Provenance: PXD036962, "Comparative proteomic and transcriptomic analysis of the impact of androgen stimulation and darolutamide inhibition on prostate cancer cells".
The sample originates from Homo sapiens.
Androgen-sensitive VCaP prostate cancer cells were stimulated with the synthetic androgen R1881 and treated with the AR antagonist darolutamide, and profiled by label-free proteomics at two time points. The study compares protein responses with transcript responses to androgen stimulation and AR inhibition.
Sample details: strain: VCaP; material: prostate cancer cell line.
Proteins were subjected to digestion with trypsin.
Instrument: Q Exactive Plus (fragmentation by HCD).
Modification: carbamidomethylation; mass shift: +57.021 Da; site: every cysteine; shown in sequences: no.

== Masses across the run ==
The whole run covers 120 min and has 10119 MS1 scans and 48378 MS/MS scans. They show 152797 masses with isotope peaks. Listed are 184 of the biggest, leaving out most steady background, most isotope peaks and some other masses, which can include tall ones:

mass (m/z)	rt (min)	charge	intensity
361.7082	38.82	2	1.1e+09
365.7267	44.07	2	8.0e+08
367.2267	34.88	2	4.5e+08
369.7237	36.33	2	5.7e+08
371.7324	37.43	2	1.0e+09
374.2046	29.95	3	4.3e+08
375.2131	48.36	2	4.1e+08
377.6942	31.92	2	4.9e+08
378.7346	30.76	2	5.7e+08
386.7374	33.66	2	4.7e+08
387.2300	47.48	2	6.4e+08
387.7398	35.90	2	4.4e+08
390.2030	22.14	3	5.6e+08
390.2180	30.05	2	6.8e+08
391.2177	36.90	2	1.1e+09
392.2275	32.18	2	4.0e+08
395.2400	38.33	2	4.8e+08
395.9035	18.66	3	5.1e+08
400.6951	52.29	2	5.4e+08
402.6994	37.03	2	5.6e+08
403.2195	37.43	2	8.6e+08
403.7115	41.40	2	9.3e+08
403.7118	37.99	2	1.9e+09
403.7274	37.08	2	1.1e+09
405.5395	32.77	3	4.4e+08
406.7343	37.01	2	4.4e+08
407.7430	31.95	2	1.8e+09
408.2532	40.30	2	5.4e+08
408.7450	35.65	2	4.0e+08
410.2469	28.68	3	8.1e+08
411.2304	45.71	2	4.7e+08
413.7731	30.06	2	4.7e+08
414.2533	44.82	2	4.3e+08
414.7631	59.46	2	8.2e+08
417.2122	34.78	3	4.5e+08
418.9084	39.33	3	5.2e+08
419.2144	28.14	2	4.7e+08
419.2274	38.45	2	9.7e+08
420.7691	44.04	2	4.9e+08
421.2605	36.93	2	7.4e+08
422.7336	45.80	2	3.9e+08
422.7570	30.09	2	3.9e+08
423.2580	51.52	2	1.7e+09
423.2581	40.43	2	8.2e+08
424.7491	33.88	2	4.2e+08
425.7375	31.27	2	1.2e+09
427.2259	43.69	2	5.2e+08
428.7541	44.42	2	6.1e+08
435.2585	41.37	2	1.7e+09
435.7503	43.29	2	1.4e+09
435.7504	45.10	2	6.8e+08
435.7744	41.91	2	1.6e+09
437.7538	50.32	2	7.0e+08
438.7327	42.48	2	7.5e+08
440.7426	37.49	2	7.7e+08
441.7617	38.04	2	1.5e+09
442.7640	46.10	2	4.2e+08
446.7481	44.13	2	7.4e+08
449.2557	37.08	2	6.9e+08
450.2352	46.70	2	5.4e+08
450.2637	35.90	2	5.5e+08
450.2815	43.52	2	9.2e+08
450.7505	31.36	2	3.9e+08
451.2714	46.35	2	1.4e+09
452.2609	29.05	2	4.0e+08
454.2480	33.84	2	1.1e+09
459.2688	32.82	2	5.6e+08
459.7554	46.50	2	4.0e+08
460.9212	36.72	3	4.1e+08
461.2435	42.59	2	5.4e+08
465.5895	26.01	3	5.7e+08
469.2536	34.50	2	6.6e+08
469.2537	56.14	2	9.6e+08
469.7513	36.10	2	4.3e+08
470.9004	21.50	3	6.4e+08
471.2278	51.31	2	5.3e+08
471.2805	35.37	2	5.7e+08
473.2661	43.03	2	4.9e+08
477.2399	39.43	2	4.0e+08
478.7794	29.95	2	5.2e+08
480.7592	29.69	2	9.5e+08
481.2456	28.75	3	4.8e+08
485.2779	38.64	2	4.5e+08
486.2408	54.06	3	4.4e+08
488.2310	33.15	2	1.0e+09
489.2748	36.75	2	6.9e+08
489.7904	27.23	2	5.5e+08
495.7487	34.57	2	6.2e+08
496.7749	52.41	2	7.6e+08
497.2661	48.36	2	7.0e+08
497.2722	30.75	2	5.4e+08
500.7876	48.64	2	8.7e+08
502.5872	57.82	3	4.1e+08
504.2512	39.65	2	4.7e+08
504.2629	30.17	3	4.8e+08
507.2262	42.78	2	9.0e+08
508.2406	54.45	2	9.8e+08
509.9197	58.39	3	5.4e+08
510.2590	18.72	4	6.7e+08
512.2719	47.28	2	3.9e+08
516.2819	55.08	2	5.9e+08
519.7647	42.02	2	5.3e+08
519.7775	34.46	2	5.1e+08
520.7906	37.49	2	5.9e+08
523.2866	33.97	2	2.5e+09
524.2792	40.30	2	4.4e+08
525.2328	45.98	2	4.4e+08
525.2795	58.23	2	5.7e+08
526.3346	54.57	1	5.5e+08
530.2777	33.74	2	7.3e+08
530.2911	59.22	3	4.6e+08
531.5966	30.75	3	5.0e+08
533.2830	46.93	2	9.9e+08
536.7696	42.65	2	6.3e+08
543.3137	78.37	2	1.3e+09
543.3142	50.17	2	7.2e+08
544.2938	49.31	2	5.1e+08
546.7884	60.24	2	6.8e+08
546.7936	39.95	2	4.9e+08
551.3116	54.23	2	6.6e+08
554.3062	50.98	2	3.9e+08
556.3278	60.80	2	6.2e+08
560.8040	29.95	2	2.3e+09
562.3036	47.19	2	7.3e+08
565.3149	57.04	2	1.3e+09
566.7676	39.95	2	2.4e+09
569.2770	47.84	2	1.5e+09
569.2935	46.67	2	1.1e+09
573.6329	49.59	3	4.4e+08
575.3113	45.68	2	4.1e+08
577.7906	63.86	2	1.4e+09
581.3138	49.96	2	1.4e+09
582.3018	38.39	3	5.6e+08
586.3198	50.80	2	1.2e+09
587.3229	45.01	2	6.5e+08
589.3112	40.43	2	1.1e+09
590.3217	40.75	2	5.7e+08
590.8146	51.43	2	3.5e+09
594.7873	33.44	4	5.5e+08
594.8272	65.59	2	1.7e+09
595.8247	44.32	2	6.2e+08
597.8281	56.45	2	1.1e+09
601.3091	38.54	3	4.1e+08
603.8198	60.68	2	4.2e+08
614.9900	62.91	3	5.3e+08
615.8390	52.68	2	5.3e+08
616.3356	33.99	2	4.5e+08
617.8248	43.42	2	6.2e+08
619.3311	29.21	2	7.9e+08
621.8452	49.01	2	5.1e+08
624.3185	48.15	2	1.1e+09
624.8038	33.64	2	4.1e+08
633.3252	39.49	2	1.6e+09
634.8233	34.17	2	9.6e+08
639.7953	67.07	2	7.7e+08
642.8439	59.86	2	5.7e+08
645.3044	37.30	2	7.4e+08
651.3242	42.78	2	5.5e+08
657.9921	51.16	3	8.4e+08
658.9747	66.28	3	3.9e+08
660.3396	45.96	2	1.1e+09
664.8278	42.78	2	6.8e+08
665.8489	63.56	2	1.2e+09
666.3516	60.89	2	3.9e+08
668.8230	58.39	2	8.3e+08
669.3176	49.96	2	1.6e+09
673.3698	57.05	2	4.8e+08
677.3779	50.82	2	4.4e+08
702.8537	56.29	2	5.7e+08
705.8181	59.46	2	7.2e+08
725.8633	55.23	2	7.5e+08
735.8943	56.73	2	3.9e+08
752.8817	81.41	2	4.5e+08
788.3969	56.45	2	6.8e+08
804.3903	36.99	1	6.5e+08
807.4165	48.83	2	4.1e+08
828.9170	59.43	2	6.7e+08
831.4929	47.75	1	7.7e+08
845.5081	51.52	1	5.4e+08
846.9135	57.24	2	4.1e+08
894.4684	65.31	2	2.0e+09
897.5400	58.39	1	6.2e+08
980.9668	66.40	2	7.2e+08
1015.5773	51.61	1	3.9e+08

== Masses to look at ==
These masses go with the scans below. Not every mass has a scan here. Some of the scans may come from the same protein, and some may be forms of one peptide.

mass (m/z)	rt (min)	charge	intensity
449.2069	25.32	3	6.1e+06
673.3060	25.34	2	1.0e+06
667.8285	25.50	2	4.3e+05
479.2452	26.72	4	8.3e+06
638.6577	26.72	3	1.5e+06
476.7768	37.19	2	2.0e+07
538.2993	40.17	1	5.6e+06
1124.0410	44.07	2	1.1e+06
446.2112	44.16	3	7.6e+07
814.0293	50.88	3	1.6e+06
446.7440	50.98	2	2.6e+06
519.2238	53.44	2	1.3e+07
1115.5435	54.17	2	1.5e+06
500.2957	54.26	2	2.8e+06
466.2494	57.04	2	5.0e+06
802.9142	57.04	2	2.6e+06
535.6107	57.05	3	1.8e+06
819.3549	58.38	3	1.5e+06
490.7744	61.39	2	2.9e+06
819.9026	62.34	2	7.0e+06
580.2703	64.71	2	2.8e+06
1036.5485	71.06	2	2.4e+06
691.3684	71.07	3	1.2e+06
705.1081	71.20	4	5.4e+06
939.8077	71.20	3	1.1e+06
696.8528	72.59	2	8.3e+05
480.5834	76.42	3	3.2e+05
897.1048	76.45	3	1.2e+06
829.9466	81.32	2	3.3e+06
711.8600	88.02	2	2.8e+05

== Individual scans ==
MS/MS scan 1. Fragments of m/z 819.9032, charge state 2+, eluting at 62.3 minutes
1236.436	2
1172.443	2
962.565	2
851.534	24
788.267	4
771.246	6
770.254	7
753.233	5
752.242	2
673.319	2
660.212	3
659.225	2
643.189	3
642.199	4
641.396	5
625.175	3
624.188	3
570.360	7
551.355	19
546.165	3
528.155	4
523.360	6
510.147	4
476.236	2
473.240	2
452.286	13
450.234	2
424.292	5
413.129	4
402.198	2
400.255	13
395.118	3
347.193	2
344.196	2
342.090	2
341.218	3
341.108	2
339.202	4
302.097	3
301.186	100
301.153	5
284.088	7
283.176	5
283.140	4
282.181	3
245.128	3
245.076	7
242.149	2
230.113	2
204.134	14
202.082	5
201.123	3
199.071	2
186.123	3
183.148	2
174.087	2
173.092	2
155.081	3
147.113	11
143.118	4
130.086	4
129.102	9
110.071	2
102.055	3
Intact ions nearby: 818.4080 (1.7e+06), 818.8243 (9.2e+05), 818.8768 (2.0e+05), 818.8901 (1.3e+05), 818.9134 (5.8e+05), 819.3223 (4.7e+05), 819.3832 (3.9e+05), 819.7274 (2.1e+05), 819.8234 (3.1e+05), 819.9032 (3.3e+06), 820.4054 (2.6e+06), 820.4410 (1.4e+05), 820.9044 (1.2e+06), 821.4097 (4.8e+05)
What each peak is:
147.113: y1
204.134: y2
301.186: y3
400.255: y4
570.360: y6
641.396: y7
851.534: y9
302.097: b3
546.165: b5
660.212: b6
788.267: b7
129.102: y1-H2O
130.086: y1-NH3
186.123: y2-H2O
283.176: y3-H2O
962.565: y10-NH3
284.088: b3-H2O
413.129: b4-H2O
528.155: b5-H2O
642.199: b6-H2O
643.189: b6-NH3
770.254: b7-H2O
771.246: b7-NH3
102.055: a1
155.081: int. PG
242.149: int. LAG
245.076: int. DE
282.181: int. PLA
339.202: int. QPL
341.218: int. AGLV
452.286: int. PLAGL
551.355: int. PLAGLV
First choice: EGDEDNQPLAGLVPGK [0.99]

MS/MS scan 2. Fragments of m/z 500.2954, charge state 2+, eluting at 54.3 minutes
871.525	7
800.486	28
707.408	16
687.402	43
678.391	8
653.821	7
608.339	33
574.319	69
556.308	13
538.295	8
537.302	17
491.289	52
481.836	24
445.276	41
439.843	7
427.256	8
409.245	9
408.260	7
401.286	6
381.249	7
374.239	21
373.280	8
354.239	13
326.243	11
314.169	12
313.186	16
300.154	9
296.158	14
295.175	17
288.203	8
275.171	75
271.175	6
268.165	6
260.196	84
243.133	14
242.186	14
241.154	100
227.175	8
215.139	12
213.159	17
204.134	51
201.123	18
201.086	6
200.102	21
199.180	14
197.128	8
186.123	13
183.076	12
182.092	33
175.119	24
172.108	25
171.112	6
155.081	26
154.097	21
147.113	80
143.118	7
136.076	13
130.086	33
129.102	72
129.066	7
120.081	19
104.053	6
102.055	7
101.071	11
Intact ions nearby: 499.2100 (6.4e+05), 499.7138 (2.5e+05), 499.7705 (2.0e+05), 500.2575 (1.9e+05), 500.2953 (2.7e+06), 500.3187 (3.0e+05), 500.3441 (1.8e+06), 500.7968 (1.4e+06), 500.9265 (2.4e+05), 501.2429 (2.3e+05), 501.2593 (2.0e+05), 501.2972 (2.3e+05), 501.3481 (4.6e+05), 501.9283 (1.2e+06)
What each peak is:
147.113: y1
204.134: y2
275.171: y3
374.239: y4
445.276: y5
574.319: y6
687.402: y7
800.486: y8
871.525: y9
200.102: b2
313.186: b3
129.102: y1-H2O
130.086: y1-NH3
186.123: y2-H2O
556.308: y6-H2O
427.256: y9-H2O^2
182.092: b2-H2O
183.076: b2-NH3
295.175: b3-H2O
296.158: b3-NH3
408.260: b4-H2O
409.245: b4-NH3
537.302: b5-H2O
608.339: b6-H2O
707.408: b7-H2O
101.071: a1
172.108: a2
491.289: precursor-H2O^2
129.066: int. AG
143.118: int. AV-CO
171.112: int. AV
199.180: int. LL-CO
201.086: int. EA
215.139: int. LE-CO
227.175: int. LL
243.133: int. LE
300.154: int. EAV
314.169: int. LEA
102.055: E immonium
First choice: QALLEAVAGK [0.99]

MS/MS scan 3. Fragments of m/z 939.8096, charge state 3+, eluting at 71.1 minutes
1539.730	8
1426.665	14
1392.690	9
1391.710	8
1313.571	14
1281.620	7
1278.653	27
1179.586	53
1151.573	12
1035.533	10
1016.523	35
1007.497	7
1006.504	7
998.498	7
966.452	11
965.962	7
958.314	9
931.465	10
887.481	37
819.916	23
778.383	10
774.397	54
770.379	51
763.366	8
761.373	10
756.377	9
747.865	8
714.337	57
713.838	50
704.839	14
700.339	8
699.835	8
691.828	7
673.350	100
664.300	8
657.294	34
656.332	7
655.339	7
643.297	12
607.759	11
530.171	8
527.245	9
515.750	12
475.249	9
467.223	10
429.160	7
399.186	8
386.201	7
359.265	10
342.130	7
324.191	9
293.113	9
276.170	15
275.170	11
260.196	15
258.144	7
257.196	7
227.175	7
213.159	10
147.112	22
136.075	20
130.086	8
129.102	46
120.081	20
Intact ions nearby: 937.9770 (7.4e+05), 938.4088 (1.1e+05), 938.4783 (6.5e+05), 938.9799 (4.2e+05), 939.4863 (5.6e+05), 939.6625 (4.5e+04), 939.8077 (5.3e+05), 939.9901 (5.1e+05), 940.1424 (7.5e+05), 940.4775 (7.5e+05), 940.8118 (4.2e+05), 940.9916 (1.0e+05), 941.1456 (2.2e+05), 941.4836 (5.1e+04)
What each peak is:
147.112: y1
275.170: y2
475.249: y4
673.350: y6
774.397: y7
887.481: y8
1016.523: y9
1179.586: y10
1278.653: y11
257.196: b2
129.102: b2^2
607.759: b11^2
1313.571: b12
657.294: b12^2
1426.665: b13
713.838: b13^2
770.379: b14^2
819.916: b15^2
965.962: b17^2
130.086: y1-NH3
258.144: y2-NH3
386.201: y3-H2O
655.339: y6-H2O
966.452: b9-H2O
761.373: b14-H2O^2
213.159: int. VL
227.175: int. LI
293.113: int. YE
342.130: int. PED
399.186: int. PTAE
429.160: int. PEDS
527.245: int. PTAEQ
530.171: int. PSDDD
136.075: Y immonium
714.337: b13^2+i
First choice: KKPEDSPSDDDVLIVYELTPTAEQK [0.99]

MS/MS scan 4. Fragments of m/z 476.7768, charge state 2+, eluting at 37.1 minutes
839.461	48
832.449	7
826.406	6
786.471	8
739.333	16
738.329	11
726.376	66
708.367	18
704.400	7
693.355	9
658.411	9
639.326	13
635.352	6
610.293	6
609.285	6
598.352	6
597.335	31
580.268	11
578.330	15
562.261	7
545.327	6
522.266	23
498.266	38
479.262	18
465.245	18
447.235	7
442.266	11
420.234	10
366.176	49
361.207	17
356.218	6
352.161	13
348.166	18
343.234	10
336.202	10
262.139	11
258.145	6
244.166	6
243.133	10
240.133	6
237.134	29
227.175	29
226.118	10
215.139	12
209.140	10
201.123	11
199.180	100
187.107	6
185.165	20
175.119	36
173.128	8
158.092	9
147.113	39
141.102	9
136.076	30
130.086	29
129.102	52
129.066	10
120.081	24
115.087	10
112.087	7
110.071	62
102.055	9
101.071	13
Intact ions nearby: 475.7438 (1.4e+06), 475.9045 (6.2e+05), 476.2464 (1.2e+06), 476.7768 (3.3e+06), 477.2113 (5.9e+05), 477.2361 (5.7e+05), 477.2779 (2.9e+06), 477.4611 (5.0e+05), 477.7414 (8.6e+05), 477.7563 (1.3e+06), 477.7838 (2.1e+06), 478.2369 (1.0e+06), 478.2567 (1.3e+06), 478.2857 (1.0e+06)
What each peak is:
147.113: y1
262.139: y2
361.207: y3
498.266: y4
597.335: y5
726.376: y6
839.461: y7
420.234: y7^2
227.175: b2
356.218: b3
129.102: y1-H2O
130.086: y1-NH3
708.367: y6-H2O
199.180: a2
209.140: int. VH-CO
215.139: int. LE-CO
237.134: int. VH
243.133: int. LE
336.202: int. VHV
348.166: int. EVH-H2O
352.161: int. HVD
366.176: int. EVH
465.245: int. EVHV
479.262: int. LEVH
102.055: E immonium
110.071: H immonium
First choice: ILEVHVDK [0.99]

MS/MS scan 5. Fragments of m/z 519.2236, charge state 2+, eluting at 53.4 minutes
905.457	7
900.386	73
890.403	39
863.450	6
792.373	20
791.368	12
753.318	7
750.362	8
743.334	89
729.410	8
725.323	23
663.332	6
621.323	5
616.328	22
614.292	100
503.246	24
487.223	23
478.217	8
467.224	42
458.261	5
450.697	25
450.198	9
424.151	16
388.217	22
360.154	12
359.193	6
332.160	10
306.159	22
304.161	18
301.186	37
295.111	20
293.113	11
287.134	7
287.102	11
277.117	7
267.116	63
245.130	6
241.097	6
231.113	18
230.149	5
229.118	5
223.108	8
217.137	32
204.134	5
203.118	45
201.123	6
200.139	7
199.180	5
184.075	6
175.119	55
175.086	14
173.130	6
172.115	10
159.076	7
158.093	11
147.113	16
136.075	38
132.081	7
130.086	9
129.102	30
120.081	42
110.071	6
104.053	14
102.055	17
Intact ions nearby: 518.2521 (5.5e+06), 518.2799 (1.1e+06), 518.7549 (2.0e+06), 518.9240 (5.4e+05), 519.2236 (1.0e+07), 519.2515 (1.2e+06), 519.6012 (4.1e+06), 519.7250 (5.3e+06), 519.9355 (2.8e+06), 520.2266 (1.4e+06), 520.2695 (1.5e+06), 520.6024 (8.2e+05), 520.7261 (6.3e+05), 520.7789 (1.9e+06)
What each peak is:
175.119: y1
304.161: y2
467.224: y3
614.292: y4
743.334: y5
890.403: y6
295.111: b2
424.151: b3
158.093: y1-NH3
287.134: y2-NH3
450.198: y3-NH3
725.323: y5-H2O
231.113: b2-CH4SO
360.154: b3-CH4SO
267.116: a2
487.223: precursor-CH4SO^2
277.117: int. FE
293.113: int. YE
102.055: E immonium
104.053: M immonium
120.081: F immonium
136.075: Y immonium
First choice: M(+15.99)FEFYER [0.99]

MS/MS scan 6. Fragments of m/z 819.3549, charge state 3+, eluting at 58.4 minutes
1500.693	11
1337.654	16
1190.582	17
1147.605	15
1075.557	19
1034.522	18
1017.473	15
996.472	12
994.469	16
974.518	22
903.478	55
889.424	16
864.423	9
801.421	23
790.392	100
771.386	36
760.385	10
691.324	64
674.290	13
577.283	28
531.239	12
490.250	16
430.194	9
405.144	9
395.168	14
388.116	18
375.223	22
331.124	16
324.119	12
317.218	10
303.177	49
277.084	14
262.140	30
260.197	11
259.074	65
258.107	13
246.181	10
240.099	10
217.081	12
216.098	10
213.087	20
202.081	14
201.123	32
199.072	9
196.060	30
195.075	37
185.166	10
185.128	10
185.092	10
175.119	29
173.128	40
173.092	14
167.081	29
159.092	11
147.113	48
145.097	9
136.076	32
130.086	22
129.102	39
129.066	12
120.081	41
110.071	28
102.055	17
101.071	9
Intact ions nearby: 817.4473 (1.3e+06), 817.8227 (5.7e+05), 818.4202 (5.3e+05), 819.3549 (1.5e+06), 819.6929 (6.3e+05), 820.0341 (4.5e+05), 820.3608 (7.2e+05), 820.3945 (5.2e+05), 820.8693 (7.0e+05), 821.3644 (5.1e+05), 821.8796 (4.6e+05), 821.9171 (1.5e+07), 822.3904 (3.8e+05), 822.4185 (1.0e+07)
What each peak is:
147.113: y1
262.140: y2
375.223: y3
490.250: y4
577.283: y5
691.324: y6
790.392: y7
903.478: y8
974.518: y9
1075.557: y10
1190.582: y11
1337.654: y12
277.084: b2
129.102: y1-H2O
130.086: y1-NH3
674.290: y6-NH3
1017.473: y18-NH3^2
213.087: b2-CH4SO
259.074: b2-H2O
388.116: b3-H2O
102.055: a1
145.097: int. TA-CO
173.092: int. TA
185.128: int. AI
199.072: int. DT-H2O
202.081: int. NS
217.081: int. DT
240.099: int. EQ-H2O
258.107: int. EQ
405.144: int. M(+15.99)EQ
430.194: int. NSDL
101.071: Q immonium
110.071: H immonium
120.081: F immonium
136.076: Y immonium
First choice: EM(+15.99)EQNNGHYFDTAIVNSDLDK [0.90]

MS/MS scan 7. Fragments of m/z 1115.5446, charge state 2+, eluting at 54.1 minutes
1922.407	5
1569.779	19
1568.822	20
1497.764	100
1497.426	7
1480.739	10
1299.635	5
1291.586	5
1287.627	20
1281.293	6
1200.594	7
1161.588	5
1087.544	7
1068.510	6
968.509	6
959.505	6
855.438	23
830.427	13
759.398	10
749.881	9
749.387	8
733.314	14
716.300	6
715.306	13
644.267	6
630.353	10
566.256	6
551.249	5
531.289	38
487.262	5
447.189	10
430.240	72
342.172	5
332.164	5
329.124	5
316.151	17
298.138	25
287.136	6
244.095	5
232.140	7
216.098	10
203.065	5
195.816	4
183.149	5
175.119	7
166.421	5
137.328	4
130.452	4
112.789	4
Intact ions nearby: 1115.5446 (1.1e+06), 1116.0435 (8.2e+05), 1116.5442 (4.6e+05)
What each peak is:
175.119: y1
232.140: y2
430.240: y4
531.289: y5
630.353: y6
759.398: y7
830.427: y8
1200.594: y11
1287.627: y12
1497.764: y14
749.387: y14^2
203.065: b2
316.151: b3
447.189: b4
733.314: b7
1480.739: y14-NH3
298.138: b3-H2O
644.267: b6-H2O
715.306: b7-H2O
716.300: b7-NH3
216.098: int. SQ
287.136: int. SQA
332.164: int. SLM
First choice: DSLMSQAPISNQQAEVTPTGR [0.99]

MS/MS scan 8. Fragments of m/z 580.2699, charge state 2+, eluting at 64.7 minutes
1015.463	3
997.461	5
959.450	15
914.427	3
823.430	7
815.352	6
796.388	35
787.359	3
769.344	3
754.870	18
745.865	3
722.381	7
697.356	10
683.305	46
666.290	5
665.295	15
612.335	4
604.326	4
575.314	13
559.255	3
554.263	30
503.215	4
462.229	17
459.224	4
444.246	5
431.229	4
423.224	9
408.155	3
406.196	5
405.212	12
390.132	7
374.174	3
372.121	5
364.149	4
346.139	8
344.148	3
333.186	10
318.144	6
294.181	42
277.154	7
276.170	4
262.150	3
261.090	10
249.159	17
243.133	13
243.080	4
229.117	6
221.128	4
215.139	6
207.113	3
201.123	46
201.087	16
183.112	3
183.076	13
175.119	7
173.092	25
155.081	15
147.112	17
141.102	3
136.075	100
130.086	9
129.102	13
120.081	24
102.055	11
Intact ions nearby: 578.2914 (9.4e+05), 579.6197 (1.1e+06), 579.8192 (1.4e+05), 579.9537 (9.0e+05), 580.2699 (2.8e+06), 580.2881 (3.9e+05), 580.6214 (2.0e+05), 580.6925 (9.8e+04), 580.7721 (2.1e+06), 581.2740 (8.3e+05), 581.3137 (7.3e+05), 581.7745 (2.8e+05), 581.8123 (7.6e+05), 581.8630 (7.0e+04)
What each peak is:
147.112: y1
294.181: y2
423.224: y3
554.263: y4
683.305: y5
796.388: y6
959.450: y7
201.087: b2
364.149: b3
129.102: y1-H2O
130.086: y1-NH3
276.170: y2-H2O
277.154: y2-NH3
405.212: y3-H2O
406.196: y3-NH3
665.295: y5-H2O
183.076: b2-H2O
346.139: b3-H2O
459.224: b4-H2O
102.055: a1
173.092: a2
215.139: int. LE-CO
243.080: int. EM-H2O
243.133: int. LE
261.090: int. EM
372.121: int. EME-H2O
374.174: int. LEM
390.132: int. EME
408.155: int. MEF
503.215: int. LEME
120.081: F immonium
136.075: Y immonium
First choice: EAYLEMEFK [0.99]

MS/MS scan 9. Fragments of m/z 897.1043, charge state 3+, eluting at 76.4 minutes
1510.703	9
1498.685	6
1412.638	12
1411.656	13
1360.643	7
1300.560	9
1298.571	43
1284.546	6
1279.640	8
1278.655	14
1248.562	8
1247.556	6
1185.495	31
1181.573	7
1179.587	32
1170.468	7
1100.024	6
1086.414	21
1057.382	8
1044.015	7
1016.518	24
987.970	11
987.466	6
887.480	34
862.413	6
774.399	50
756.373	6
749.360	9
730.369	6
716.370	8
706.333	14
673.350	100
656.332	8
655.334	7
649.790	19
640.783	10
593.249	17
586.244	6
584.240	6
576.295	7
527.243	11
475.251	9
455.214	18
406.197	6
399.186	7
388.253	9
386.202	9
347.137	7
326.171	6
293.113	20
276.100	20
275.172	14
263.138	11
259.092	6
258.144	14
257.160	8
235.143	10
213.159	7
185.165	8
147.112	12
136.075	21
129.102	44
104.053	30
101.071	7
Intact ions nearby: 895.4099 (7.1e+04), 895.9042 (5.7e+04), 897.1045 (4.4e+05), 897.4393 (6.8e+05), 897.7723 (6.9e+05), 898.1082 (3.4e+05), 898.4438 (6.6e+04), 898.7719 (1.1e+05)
Compared with scan 3, the neutral mass is about 128.12 Da lighter. Shared peaks include that scan's y2, y4, y6, y7, y8, y9, y10 and y11. Shifted by that mass, divided by the ion's charge: scan 3's b12^2 to 593.249 (b11^2 here), b13 to 1298.571 (b12 here), b13^2 to 649.790 (b12^2 here), b14^2 to 706.333 (b13^2 here).
What each peak is:
147.112: y1
275.172: y2
475.251: y4
576.295: y5
673.350: y6
774.399: y7
887.480: y8
1016.518: y9
1179.587: y10
1278.655: y11
1086.414: b10
1185.495: b11
593.249: b11^2
1298.571: b12
649.790: b12^2
1411.656: b13
706.333: b13^2
129.102: y1-H2O
257.160: y2-H2O
258.144: y2-NH3
386.202: y3-H2O
655.334: y6-H2O
656.332: y6-NH3
584.240: b11-H2O^2
640.783: b12-H2O^2
185.165: int. VL-CO
213.159: int. VL
235.143: int. VY-CO
263.138: int. VY
293.113: int. YE
399.186: int. PTAE
406.197: int. YEL
527.243: int. PTAEQ
101.071: Q immonium
136.075: Y immonium
First choice: KPEDSPSDDDVLIVYELTPTAEQK [0.99]

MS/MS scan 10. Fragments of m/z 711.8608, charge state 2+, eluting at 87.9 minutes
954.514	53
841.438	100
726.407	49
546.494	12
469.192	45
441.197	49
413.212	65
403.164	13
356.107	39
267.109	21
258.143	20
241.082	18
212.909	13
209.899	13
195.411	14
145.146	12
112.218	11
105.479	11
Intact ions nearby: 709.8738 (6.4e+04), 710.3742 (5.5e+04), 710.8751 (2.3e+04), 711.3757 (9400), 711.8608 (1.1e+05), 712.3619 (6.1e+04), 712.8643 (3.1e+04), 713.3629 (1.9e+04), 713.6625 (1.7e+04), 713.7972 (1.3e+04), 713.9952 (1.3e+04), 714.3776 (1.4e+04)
What each peak is:
413.212: y3
726.407: y6
841.438: y7
954.514: y8
241.082: b2
356.107: b3
469.192: b4
258.143: y2-H2O
441.197: a4
267.109: int. HE
First choice: (-17.03)-QEDLLDSLIHEK [0.99]

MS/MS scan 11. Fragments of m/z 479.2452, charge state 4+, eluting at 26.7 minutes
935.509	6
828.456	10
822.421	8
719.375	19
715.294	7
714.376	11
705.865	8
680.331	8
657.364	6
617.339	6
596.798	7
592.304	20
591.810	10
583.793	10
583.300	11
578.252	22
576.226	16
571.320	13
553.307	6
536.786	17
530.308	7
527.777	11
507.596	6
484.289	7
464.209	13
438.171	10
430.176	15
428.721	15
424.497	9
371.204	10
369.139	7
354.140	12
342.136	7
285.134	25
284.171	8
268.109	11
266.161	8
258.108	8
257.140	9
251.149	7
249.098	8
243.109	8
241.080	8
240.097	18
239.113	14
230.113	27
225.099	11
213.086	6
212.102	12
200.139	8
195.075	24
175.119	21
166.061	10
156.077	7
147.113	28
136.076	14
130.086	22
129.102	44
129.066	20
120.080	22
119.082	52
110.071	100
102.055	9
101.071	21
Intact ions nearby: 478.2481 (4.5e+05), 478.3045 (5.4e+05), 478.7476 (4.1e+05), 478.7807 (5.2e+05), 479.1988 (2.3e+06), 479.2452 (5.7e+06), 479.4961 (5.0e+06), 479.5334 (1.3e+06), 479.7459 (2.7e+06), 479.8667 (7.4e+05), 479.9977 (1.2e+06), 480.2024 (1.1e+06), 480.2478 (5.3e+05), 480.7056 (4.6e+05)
What each peak is:
147.113: y1
284.171: y2
371.204: y3
484.289: y4
571.320: y5
822.421: y7
935.509: y8
536.786: y9^2
657.364: y11^2
714.376: y12^2
230.113: b2
129.102: y1-H2O
130.086: y1-NH3
266.161: y2-H2O
553.307: y5-H2O
527.777: y9-H2O^2
591.810: y10-H2O^2
592.304: y10-NH3^2
705.865: y12-NH3^2
212.102: b2-H2O
213.086: b2-NH3
101.071: Q immonium
102.055: E immonium
110.071: H immonium
First choice: TQEQNIQHLNHSLSHK [0.99]

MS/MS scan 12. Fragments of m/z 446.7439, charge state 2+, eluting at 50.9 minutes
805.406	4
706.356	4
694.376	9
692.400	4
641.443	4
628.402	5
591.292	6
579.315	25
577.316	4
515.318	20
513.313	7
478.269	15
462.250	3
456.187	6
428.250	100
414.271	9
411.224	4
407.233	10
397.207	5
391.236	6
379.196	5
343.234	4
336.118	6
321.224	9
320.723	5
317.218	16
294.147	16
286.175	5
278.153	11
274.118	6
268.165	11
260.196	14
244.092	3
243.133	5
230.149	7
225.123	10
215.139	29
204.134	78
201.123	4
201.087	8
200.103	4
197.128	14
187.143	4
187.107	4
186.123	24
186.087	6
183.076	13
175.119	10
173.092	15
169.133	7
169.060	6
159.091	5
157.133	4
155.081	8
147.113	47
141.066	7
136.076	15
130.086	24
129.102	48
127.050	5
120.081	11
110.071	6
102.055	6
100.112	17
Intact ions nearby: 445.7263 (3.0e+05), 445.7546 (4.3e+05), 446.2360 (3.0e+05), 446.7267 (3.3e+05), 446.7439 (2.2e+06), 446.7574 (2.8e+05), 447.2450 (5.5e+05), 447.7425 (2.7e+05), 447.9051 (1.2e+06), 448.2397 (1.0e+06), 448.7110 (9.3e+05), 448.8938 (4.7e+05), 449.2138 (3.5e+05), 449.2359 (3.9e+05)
What each peak is:
147.113: y1
294.147: y2
407.233: y3
478.269: y4
579.315: y5
692.400: y6
201.087: b2
129.102: y1-H2O
130.086: y1-NH3
230.149: y2-CH4SO
343.234: y3-CH4SO
414.271: y4-CH4SO
515.318: y5-CH4SO
628.402: y6-CH4SO
183.076: b2-H2O
397.207: b4-H2O
102.055: a1
173.092: a2
286.175: a3
First choice: EAITAIM(+15.99)K [0.99]

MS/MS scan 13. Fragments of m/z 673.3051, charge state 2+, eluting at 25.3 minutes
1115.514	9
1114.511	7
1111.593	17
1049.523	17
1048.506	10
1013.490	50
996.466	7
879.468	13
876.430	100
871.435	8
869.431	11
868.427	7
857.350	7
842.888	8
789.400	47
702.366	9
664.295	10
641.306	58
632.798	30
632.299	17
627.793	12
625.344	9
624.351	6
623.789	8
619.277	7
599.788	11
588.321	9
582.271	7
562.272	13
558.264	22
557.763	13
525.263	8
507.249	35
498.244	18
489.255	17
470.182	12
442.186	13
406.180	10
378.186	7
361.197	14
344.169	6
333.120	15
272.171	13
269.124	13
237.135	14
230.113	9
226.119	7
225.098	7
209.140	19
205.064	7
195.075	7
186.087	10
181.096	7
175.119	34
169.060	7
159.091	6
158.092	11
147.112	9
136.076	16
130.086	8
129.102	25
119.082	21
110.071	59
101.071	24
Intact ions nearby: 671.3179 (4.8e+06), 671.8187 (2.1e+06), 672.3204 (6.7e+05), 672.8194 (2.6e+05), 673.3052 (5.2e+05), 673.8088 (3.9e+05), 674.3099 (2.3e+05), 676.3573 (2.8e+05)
What each peak is:
175.119: y1
361.197: y2
489.255: y3
588.321: y4
702.366: y5
789.400: y6
876.430: y7
1013.490: y8
507.249: y8^2
599.788: y10^2
205.064: b2
333.120: b3
470.182: b4
857.350: b8
158.092: y1-NH3
344.169: y2-NH3
996.466: y8-NH3
498.244: y8-H2O^2
562.272: y9-H2O^2
269.124: b3-CH4SO
406.180: b4-CH4SO
442.186: a4
641.306: precursor-CH4SO^2
664.295: precursor-H2O^2
186.087: int. GQ
225.098: int. HS
101.071: Q immonium
110.071: H immonium
159.091: W immonium
First choice: M(+15.99)GQHSSNVQWR [0.99]

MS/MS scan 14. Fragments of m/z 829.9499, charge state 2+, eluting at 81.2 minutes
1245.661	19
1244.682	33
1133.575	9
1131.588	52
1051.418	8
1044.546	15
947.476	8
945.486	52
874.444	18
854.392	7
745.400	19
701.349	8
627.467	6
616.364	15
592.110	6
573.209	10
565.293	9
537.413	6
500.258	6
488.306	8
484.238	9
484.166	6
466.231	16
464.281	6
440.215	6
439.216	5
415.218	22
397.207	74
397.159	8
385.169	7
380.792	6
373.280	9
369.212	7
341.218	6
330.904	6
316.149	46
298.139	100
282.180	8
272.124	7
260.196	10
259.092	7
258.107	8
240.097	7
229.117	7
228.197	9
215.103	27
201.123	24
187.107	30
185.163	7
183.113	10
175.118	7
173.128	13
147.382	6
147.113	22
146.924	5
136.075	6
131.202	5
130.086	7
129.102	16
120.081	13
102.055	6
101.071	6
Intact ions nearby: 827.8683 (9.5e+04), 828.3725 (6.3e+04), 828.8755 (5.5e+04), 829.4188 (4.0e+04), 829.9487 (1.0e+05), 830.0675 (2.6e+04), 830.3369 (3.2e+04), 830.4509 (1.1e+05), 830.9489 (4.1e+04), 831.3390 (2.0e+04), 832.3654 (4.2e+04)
What each peak is:
147.113: y1
260.196: y2
373.280: y3
488.306: y4
616.364: y5
745.400: y6
874.444: y7
945.486: y8
1044.546: y9
1131.588: y10
1244.682: y11
215.103: b2
316.149: b3
415.218: b4
129.102: y1-H2O
130.086: y1-NH3
298.139: b3-H2O
397.207: b4-H2O
187.107: a2
173.128: int. VT-CO
183.113: int. VT-H2O
201.123: int. VT
229.117: int. DL
240.097: int. EQ-H2O
258.107: int. EQ
259.092: int. EE
101.071: Q immonium
102.055: E immonium
First choice: DVTVLSVAEEQDLLK [0.99]

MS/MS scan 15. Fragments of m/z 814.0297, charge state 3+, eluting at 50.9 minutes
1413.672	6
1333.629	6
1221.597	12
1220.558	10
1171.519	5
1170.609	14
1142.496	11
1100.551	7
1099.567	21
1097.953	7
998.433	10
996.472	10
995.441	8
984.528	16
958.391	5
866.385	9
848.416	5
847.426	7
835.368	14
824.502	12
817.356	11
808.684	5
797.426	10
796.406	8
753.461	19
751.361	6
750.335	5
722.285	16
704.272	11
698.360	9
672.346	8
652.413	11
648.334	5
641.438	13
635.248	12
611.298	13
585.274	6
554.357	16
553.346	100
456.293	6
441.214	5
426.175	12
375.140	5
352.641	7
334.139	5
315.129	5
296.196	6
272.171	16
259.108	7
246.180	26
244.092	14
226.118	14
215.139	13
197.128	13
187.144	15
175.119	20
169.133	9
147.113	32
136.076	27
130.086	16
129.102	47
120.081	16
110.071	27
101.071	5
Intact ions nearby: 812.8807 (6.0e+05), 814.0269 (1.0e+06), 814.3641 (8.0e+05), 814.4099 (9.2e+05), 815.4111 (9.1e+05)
What each peak is:
147.113: y1
246.180: y2
751.361: y6
866.385: y7
995.441: y8
1142.496: y9
635.248: b7
722.285: b8
835.368: b9
998.433: b10
1097.953: b20^2
129.102: y1-H2O
130.086: y1-NH3
375.140: b4-H2O
704.272: b8-H2O
352.641: b8-H2O^2
817.356: b9-H2O
958.391: b18-NH3^2
101.071: Q immonium
110.071: H immonium
120.081: F immonium
136.076: Y immonium
First choice: HD(-18.01)GTGGQSIYGDKFEDENFDVK [0.25]; HDGT(-18.01)GGQSIYGDKFEDENFDVK [0.10]

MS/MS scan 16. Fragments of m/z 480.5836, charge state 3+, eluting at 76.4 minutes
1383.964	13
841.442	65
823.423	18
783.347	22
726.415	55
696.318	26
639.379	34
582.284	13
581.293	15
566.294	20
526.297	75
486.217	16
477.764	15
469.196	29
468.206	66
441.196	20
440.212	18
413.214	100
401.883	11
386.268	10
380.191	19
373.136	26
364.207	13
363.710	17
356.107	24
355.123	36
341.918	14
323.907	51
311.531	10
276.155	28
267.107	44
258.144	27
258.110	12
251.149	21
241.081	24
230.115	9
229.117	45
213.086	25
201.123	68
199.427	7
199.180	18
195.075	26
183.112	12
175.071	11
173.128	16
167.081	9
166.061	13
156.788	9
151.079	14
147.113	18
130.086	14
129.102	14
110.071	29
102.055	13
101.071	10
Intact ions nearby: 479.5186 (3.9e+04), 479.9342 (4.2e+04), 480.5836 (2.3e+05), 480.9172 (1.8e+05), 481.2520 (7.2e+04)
Against scan 10, this peptide measures about 17.02 Da heavier. The peaks in common include that scan's y3, y6 and y7. Shifted by that mass: scan 10's b2 to 258.110, b3 to 373.136, b4 to 486.217.
What each peak is:
147.113: y1
276.155: y2
413.214: y3
526.297: y4
639.379: y5
726.415: y6
363.710: y6^2
841.442: y7
477.764: y8^2
258.110: b2
373.136: b3
486.217: b4
129.102: y1-H2O
130.086: y1-NH3
258.144: y2-H2O
823.423: y7-H2O
241.081: b2-NH3
355.123: b3-H2O
356.107: b3-NH3
468.206: b4-H2O
469.196: b4-NH3
581.293: b5-H2O
696.318: b6-H2O
783.347: b7-H2O
101.071: a1
230.115: a2
173.128: int. SL-CO
183.112: int. SL-H2O
201.123: int. SL
229.117: int. DL
251.149: int. IH
267.107: int. HE
380.191: int. IHE
102.055: E immonium
110.071: H immonium
First choice: QEDLLDSLIHEK [0.99]

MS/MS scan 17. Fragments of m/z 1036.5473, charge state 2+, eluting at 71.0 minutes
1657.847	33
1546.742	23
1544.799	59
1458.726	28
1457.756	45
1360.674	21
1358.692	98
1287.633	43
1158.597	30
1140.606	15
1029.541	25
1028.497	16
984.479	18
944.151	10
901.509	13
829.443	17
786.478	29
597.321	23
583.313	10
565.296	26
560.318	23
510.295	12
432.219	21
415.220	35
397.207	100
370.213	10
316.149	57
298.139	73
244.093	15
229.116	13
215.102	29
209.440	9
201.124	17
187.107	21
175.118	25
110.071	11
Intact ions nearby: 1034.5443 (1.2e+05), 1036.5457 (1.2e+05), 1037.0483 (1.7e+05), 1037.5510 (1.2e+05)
Against scan 14, this peptide measures about 413.19 Da heavier. Recurring here: scan 14's b2, b3 and b4. Shifted by that mass: scan 14's y1 to 560.318 (y4 here), y3 to 786.478 (y6 here), y4 to 901.509 (y7 here), y6 to 1158.597 (y9 here), y7 to 1287.633 (y10 here).
What each peak is:
175.118: y1
432.219: y3
560.318: y4
786.478: y6
901.509: y7
1158.597: y9
1287.633: y10
1358.692: y11
1457.756: y12
1544.799: y13
1657.847: y14
829.443: y14^2
215.102: b2
316.149: b3
415.220: b4
1140.606: y9-H2O
298.139: b3-H2O
397.207: b4-H2O
510.295: b5-H2O
597.321: b6-H2O
187.107: a2
201.124: int. VT
229.116: int. DL
244.093: int. QD
First choice: DVTVLSVAEEQDLLKQER [0.99]

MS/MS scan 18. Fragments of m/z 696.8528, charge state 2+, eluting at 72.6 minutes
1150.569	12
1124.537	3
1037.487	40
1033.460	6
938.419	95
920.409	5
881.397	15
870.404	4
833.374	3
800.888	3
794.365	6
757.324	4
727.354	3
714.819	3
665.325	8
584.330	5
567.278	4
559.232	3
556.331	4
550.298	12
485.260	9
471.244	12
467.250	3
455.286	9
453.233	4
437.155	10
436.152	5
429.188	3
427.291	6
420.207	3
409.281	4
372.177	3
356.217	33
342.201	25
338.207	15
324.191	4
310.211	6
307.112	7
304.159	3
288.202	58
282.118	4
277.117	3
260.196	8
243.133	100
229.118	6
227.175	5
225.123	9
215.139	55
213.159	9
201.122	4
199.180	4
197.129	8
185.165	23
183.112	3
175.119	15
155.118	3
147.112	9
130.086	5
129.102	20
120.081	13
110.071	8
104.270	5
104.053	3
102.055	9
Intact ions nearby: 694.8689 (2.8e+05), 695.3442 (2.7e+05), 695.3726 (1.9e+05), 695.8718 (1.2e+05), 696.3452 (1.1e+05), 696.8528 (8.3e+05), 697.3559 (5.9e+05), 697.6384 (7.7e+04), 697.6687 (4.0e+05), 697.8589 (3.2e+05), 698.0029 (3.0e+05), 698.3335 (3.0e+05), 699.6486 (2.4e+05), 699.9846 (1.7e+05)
What each peak is:
175.119: y1
288.202: y2
550.298: y4
665.325: y5
794.365: y6
881.397: y7
938.419: y8
1037.487: y9
1150.569: y10
243.133: b2
356.217: b3
455.286: b4
920.409: y8-H2O
567.278: y10-NH3^2
225.123: b2-H2O
338.207: b3-H2O
102.055: a1
215.139: a2
427.291: a4
185.165: int. LV-CO
199.180: int. LL-CO
201.122: int. DI-CO
213.159: int. LV
227.175: int. LL
229.118: int. DI
120.081: F immonium
First choice: ELLVGSEDFDIR [0.99]

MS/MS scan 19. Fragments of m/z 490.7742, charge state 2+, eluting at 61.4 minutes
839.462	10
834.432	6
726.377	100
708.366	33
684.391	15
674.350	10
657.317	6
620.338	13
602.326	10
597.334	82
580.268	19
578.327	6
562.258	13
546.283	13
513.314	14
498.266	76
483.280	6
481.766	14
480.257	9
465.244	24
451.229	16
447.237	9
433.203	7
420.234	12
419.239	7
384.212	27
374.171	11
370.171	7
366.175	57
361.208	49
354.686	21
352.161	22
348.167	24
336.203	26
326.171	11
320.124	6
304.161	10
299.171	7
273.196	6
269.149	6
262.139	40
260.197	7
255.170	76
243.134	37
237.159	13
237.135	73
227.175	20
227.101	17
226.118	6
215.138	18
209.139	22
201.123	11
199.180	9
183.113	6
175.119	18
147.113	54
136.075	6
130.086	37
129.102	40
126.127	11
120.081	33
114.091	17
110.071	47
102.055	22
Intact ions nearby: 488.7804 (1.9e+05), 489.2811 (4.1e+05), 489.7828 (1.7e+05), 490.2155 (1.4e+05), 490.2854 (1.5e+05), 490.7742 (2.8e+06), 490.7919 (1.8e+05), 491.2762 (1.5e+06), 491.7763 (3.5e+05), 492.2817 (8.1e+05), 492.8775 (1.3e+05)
Relative to scan 4, the neutral mass is about 27.99 Da heavier. The peaks in common include that scan's y1, y2, y3, y4, y5, y6, y7 and y7^2. Shifted by that mass: scan 4's b2 to 255.170, b3 to 384.212.
What each peak is:
147.113: y1
262.139: y2
361.208: y3
498.266: y4
597.334: y5
299.171: y5^2
726.377: y6
839.462: y7
420.234: y7^2
255.170: b2
384.212: b3
483.280: b4
620.338: b5
834.432: b7
129.102: y1-H2O
130.086: y1-NH3
480.257: y4-H2O
708.366: y6-H2O
354.686: y6-H2O^2
237.159: b2-H2O
602.326: b5-H2O
114.091: a1
227.175: a2
481.766: precursor-H2O^2
209.139: int. VH-CO
215.138: int. LE-CO
237.135: int. VH
243.134: int. LE
336.203: int. VHV
348.167: int. EVH-H2O
352.161: int. HVD
366.175: int. EVH
451.229: int. VHVD
465.244: int. EVHV
102.055: E immonium
110.071: H immonium
First choice: (+27.99)-ILEVHVDK [0.90]

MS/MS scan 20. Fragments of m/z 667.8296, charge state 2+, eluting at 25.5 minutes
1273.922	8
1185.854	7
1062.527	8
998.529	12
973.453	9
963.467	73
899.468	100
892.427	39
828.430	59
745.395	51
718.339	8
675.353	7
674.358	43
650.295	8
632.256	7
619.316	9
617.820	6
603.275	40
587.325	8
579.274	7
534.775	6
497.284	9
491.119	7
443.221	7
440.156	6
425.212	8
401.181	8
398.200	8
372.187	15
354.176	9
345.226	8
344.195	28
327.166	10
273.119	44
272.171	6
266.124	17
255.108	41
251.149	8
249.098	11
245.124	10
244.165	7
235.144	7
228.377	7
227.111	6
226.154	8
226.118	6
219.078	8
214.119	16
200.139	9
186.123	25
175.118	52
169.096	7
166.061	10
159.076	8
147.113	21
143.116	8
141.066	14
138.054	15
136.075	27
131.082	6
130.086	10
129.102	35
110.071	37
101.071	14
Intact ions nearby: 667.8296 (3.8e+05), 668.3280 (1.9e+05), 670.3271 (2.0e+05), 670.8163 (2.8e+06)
What each peak is:
175.118: y1
345.226: y3
587.325: y5
674.358: y6
745.395: y7
892.427: y8
963.467: y9
1062.527: y10
159.076: b2
273.119: b3
372.187: b4
443.221: b5
828.430: y8-CH4SO
899.468: y9-CH4SO
998.529: y10-CH4SO
141.066: b2-H2O
255.108: b3-H2O
354.176: b4-H2O
425.212: b5-H2O
131.082: a2
245.124: a3
344.195: a4
101.071: Q immonium
First choice: GTNVAM(+15.99)ASNQAVR [0.99]

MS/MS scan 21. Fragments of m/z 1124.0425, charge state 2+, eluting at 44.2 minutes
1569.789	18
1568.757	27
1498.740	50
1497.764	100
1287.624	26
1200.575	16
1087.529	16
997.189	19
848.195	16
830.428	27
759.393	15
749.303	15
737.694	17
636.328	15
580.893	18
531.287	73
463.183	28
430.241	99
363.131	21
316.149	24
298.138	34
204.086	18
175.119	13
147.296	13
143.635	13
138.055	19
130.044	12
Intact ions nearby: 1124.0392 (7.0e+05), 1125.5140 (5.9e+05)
What each peak is:
175.119: y1
430.241: y4
531.287: y5
759.393: y7
830.428: y8
1200.575: y11
1287.624: y12
1497.764: y14
316.149: b3
463.183: b4
749.303: b7
298.138: b3-H2O
363.131: int. M(+15.99)SQ
First choice: DSLM(+15.99)SQAPISNQQAEVTPTGR via the M+1 peak [0.99]

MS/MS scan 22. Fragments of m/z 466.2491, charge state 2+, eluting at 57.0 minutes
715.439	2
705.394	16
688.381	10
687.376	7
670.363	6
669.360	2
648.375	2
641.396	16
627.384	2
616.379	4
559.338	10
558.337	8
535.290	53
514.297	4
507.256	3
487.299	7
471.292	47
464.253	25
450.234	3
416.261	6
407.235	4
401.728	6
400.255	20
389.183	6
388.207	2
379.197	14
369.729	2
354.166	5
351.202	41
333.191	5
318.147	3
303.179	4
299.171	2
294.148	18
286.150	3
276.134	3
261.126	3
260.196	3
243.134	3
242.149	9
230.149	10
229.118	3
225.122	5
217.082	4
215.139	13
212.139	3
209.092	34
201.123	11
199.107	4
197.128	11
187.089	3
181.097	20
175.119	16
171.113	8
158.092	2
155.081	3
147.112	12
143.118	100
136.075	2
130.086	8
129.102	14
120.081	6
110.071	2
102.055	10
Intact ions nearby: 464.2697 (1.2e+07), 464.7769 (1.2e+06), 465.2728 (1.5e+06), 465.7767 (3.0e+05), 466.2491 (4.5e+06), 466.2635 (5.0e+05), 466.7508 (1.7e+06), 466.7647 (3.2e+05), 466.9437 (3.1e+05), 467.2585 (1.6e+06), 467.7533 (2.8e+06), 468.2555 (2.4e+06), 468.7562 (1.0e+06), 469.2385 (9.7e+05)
What each peak is:
147.112: y1
294.148: y2
407.235: y3
464.253: y4
535.290: y5
648.375: y6
705.394: y7
401.728: y8^2
129.102: y1-H2O
130.086: y1-NH3
230.149: y2-CH4SO
400.255: y4-CH4SO
471.292: y5-CH4SO
641.396: y7-CH4SO
369.729: y8-CH4SO^2
209.092: b2-H2O
379.197: b4-H2O
450.234: b5-H2O
507.256: b6-H2O
102.055: a1
199.107: a2
242.149: int. GIA
299.171: int. GIAG
318.147: int. GLM(+15.99)
389.183: int. AGLM(+15.99)
First choice: EPGIAGLM(+15.99)K [0.99]

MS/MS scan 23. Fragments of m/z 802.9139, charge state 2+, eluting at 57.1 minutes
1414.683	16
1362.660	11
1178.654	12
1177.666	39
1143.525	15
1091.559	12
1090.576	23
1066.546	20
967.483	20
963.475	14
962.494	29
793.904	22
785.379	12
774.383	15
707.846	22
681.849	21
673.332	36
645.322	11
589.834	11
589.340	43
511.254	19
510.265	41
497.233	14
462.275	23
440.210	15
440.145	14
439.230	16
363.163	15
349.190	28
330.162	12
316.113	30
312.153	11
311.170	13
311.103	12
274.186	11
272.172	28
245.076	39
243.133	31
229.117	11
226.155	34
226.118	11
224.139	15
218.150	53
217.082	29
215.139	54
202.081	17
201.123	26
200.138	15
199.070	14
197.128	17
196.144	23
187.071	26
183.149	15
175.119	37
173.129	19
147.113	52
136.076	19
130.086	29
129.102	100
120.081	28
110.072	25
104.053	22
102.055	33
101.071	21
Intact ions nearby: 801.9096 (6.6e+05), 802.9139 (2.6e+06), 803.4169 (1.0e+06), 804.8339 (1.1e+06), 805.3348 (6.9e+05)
What each peak is:
147.113: y1
218.150: y2
349.190: y3
462.275: y4
962.494: y8
1090.576: y9
681.849: y12^2
243.133: b2
330.162: b3
129.102: y1-H2O
130.086: y1-NH3
200.138: y2-H2O
201.123: y2-NH3
673.332: y12-NH3^2
312.153: b3-H2O
497.233: b5-H2O
102.055: a1
215.139: a2
793.904: precursor-H2O^2
104.053: M immonium
First choice: ELSNAKEELELMAK [0.99]

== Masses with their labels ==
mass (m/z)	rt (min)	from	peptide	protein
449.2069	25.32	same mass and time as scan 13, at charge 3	M(+15.99)GQHSSNVQWR	RANBP2
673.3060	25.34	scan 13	M(+15.99)GQHSSNVQWR	RANBP2
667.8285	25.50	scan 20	GTNVAM(+15.99)ASNQAVR	RANBP2
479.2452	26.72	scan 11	TQEQNIQHLNHSLSHK	PDE4DIP
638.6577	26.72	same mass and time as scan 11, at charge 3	TQEQNIQHLNHSLSHK	PDE4DIP
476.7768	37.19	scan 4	ILEVHVDK	DNAJA2
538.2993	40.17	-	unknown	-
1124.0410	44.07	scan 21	DSLM(+15.99)SQAPISNQQAEVTPTGR via the M+1 peak	PDE4DIP
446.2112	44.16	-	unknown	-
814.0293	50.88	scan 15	HD(-18.01)GTGGQSIYGDKFEDENFDVK (only a guess)	RANBP2, if the peptide is right
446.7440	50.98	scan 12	EAITAIM(+15.99)K	ZNF638
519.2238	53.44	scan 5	M(+15.99)FEFYER	NDUFS2
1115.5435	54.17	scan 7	DSLMSQAPISNQQAEVTPTGR	PDE4DIP
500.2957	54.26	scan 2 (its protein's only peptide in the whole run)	QALLEAVAGK	TRAPPC12 (rests on one peptide)
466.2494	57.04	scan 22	EPGIAGLM(+15.99)K	THYN1
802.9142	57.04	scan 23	ELSNAKEELELMAK	PDE4DIP
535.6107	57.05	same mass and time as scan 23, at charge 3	ELSNAKEELELMAK	PDE4DIP
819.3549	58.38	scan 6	EM(+15.99)EQNNGHYFDTAIVNSDLDK	PALS1
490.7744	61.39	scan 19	(+27.99)-ILEVHVDK	DNAJA2
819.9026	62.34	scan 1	EGDEDNQPLAGLVPGK	PALS1
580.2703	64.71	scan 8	EAYLEMEFK	ZNF638
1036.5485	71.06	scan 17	DVTVLSVAEEQDLLKQER	ZNF638
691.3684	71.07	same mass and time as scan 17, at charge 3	DVTVLSVAEEQDLLKQER	ZNF638
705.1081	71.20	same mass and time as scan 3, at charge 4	KKPEDSPSDDDVLIVYELTPTAEQK	RANBP2
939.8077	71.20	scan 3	KKPEDSPSDDDVLIVYELTPTAEQK	RANBP2
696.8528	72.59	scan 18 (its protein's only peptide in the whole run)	ELLVGSEDFDIR	BBS2 (rests on one peptide)
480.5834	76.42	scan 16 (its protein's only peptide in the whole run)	QEDLLDSLIHEK	TMEM179 (rests on one peptide)
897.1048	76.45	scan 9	KPEDSPSDDDVLIVYELTPTAEQK	RANBP2
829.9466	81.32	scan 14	DVTVLSVAEEQDLLK	ZNF638
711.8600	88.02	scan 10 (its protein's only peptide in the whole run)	(-17.03)-QEDLLDSLIHEK	TMEM179 (rests on one peptide)

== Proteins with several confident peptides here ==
- Scans 1 and 6: 2 peptides of Protein PALS1 (PALS1, Q8N3R9). These scans cover residues 395-410 and 630-650 of its 675 residues.
- Scans 3, 9, 13 and 20: 4 peptides of E3 SUMO-protein ligase RanBP2 (RANBP2, P49792). These scans cover residues 300-310, 1309-1321 and 2621-2645 of its 3224 residues. Scan 15 may belong here too.
- Scans 7, 11, 21 and 23: 3 peptides of Myomegalin (PDE4DIP, Q5VU43). These scans cover residues 431-446, 688-708 and 754-767 of its 2346 residues.
- Scans 8, 12, 14 and 17: 4 peptides of Zinc finger protein 638 (ZNF638, Q14966). These scans cover residues 714-730 and 1662-1679 of its 1978 residues.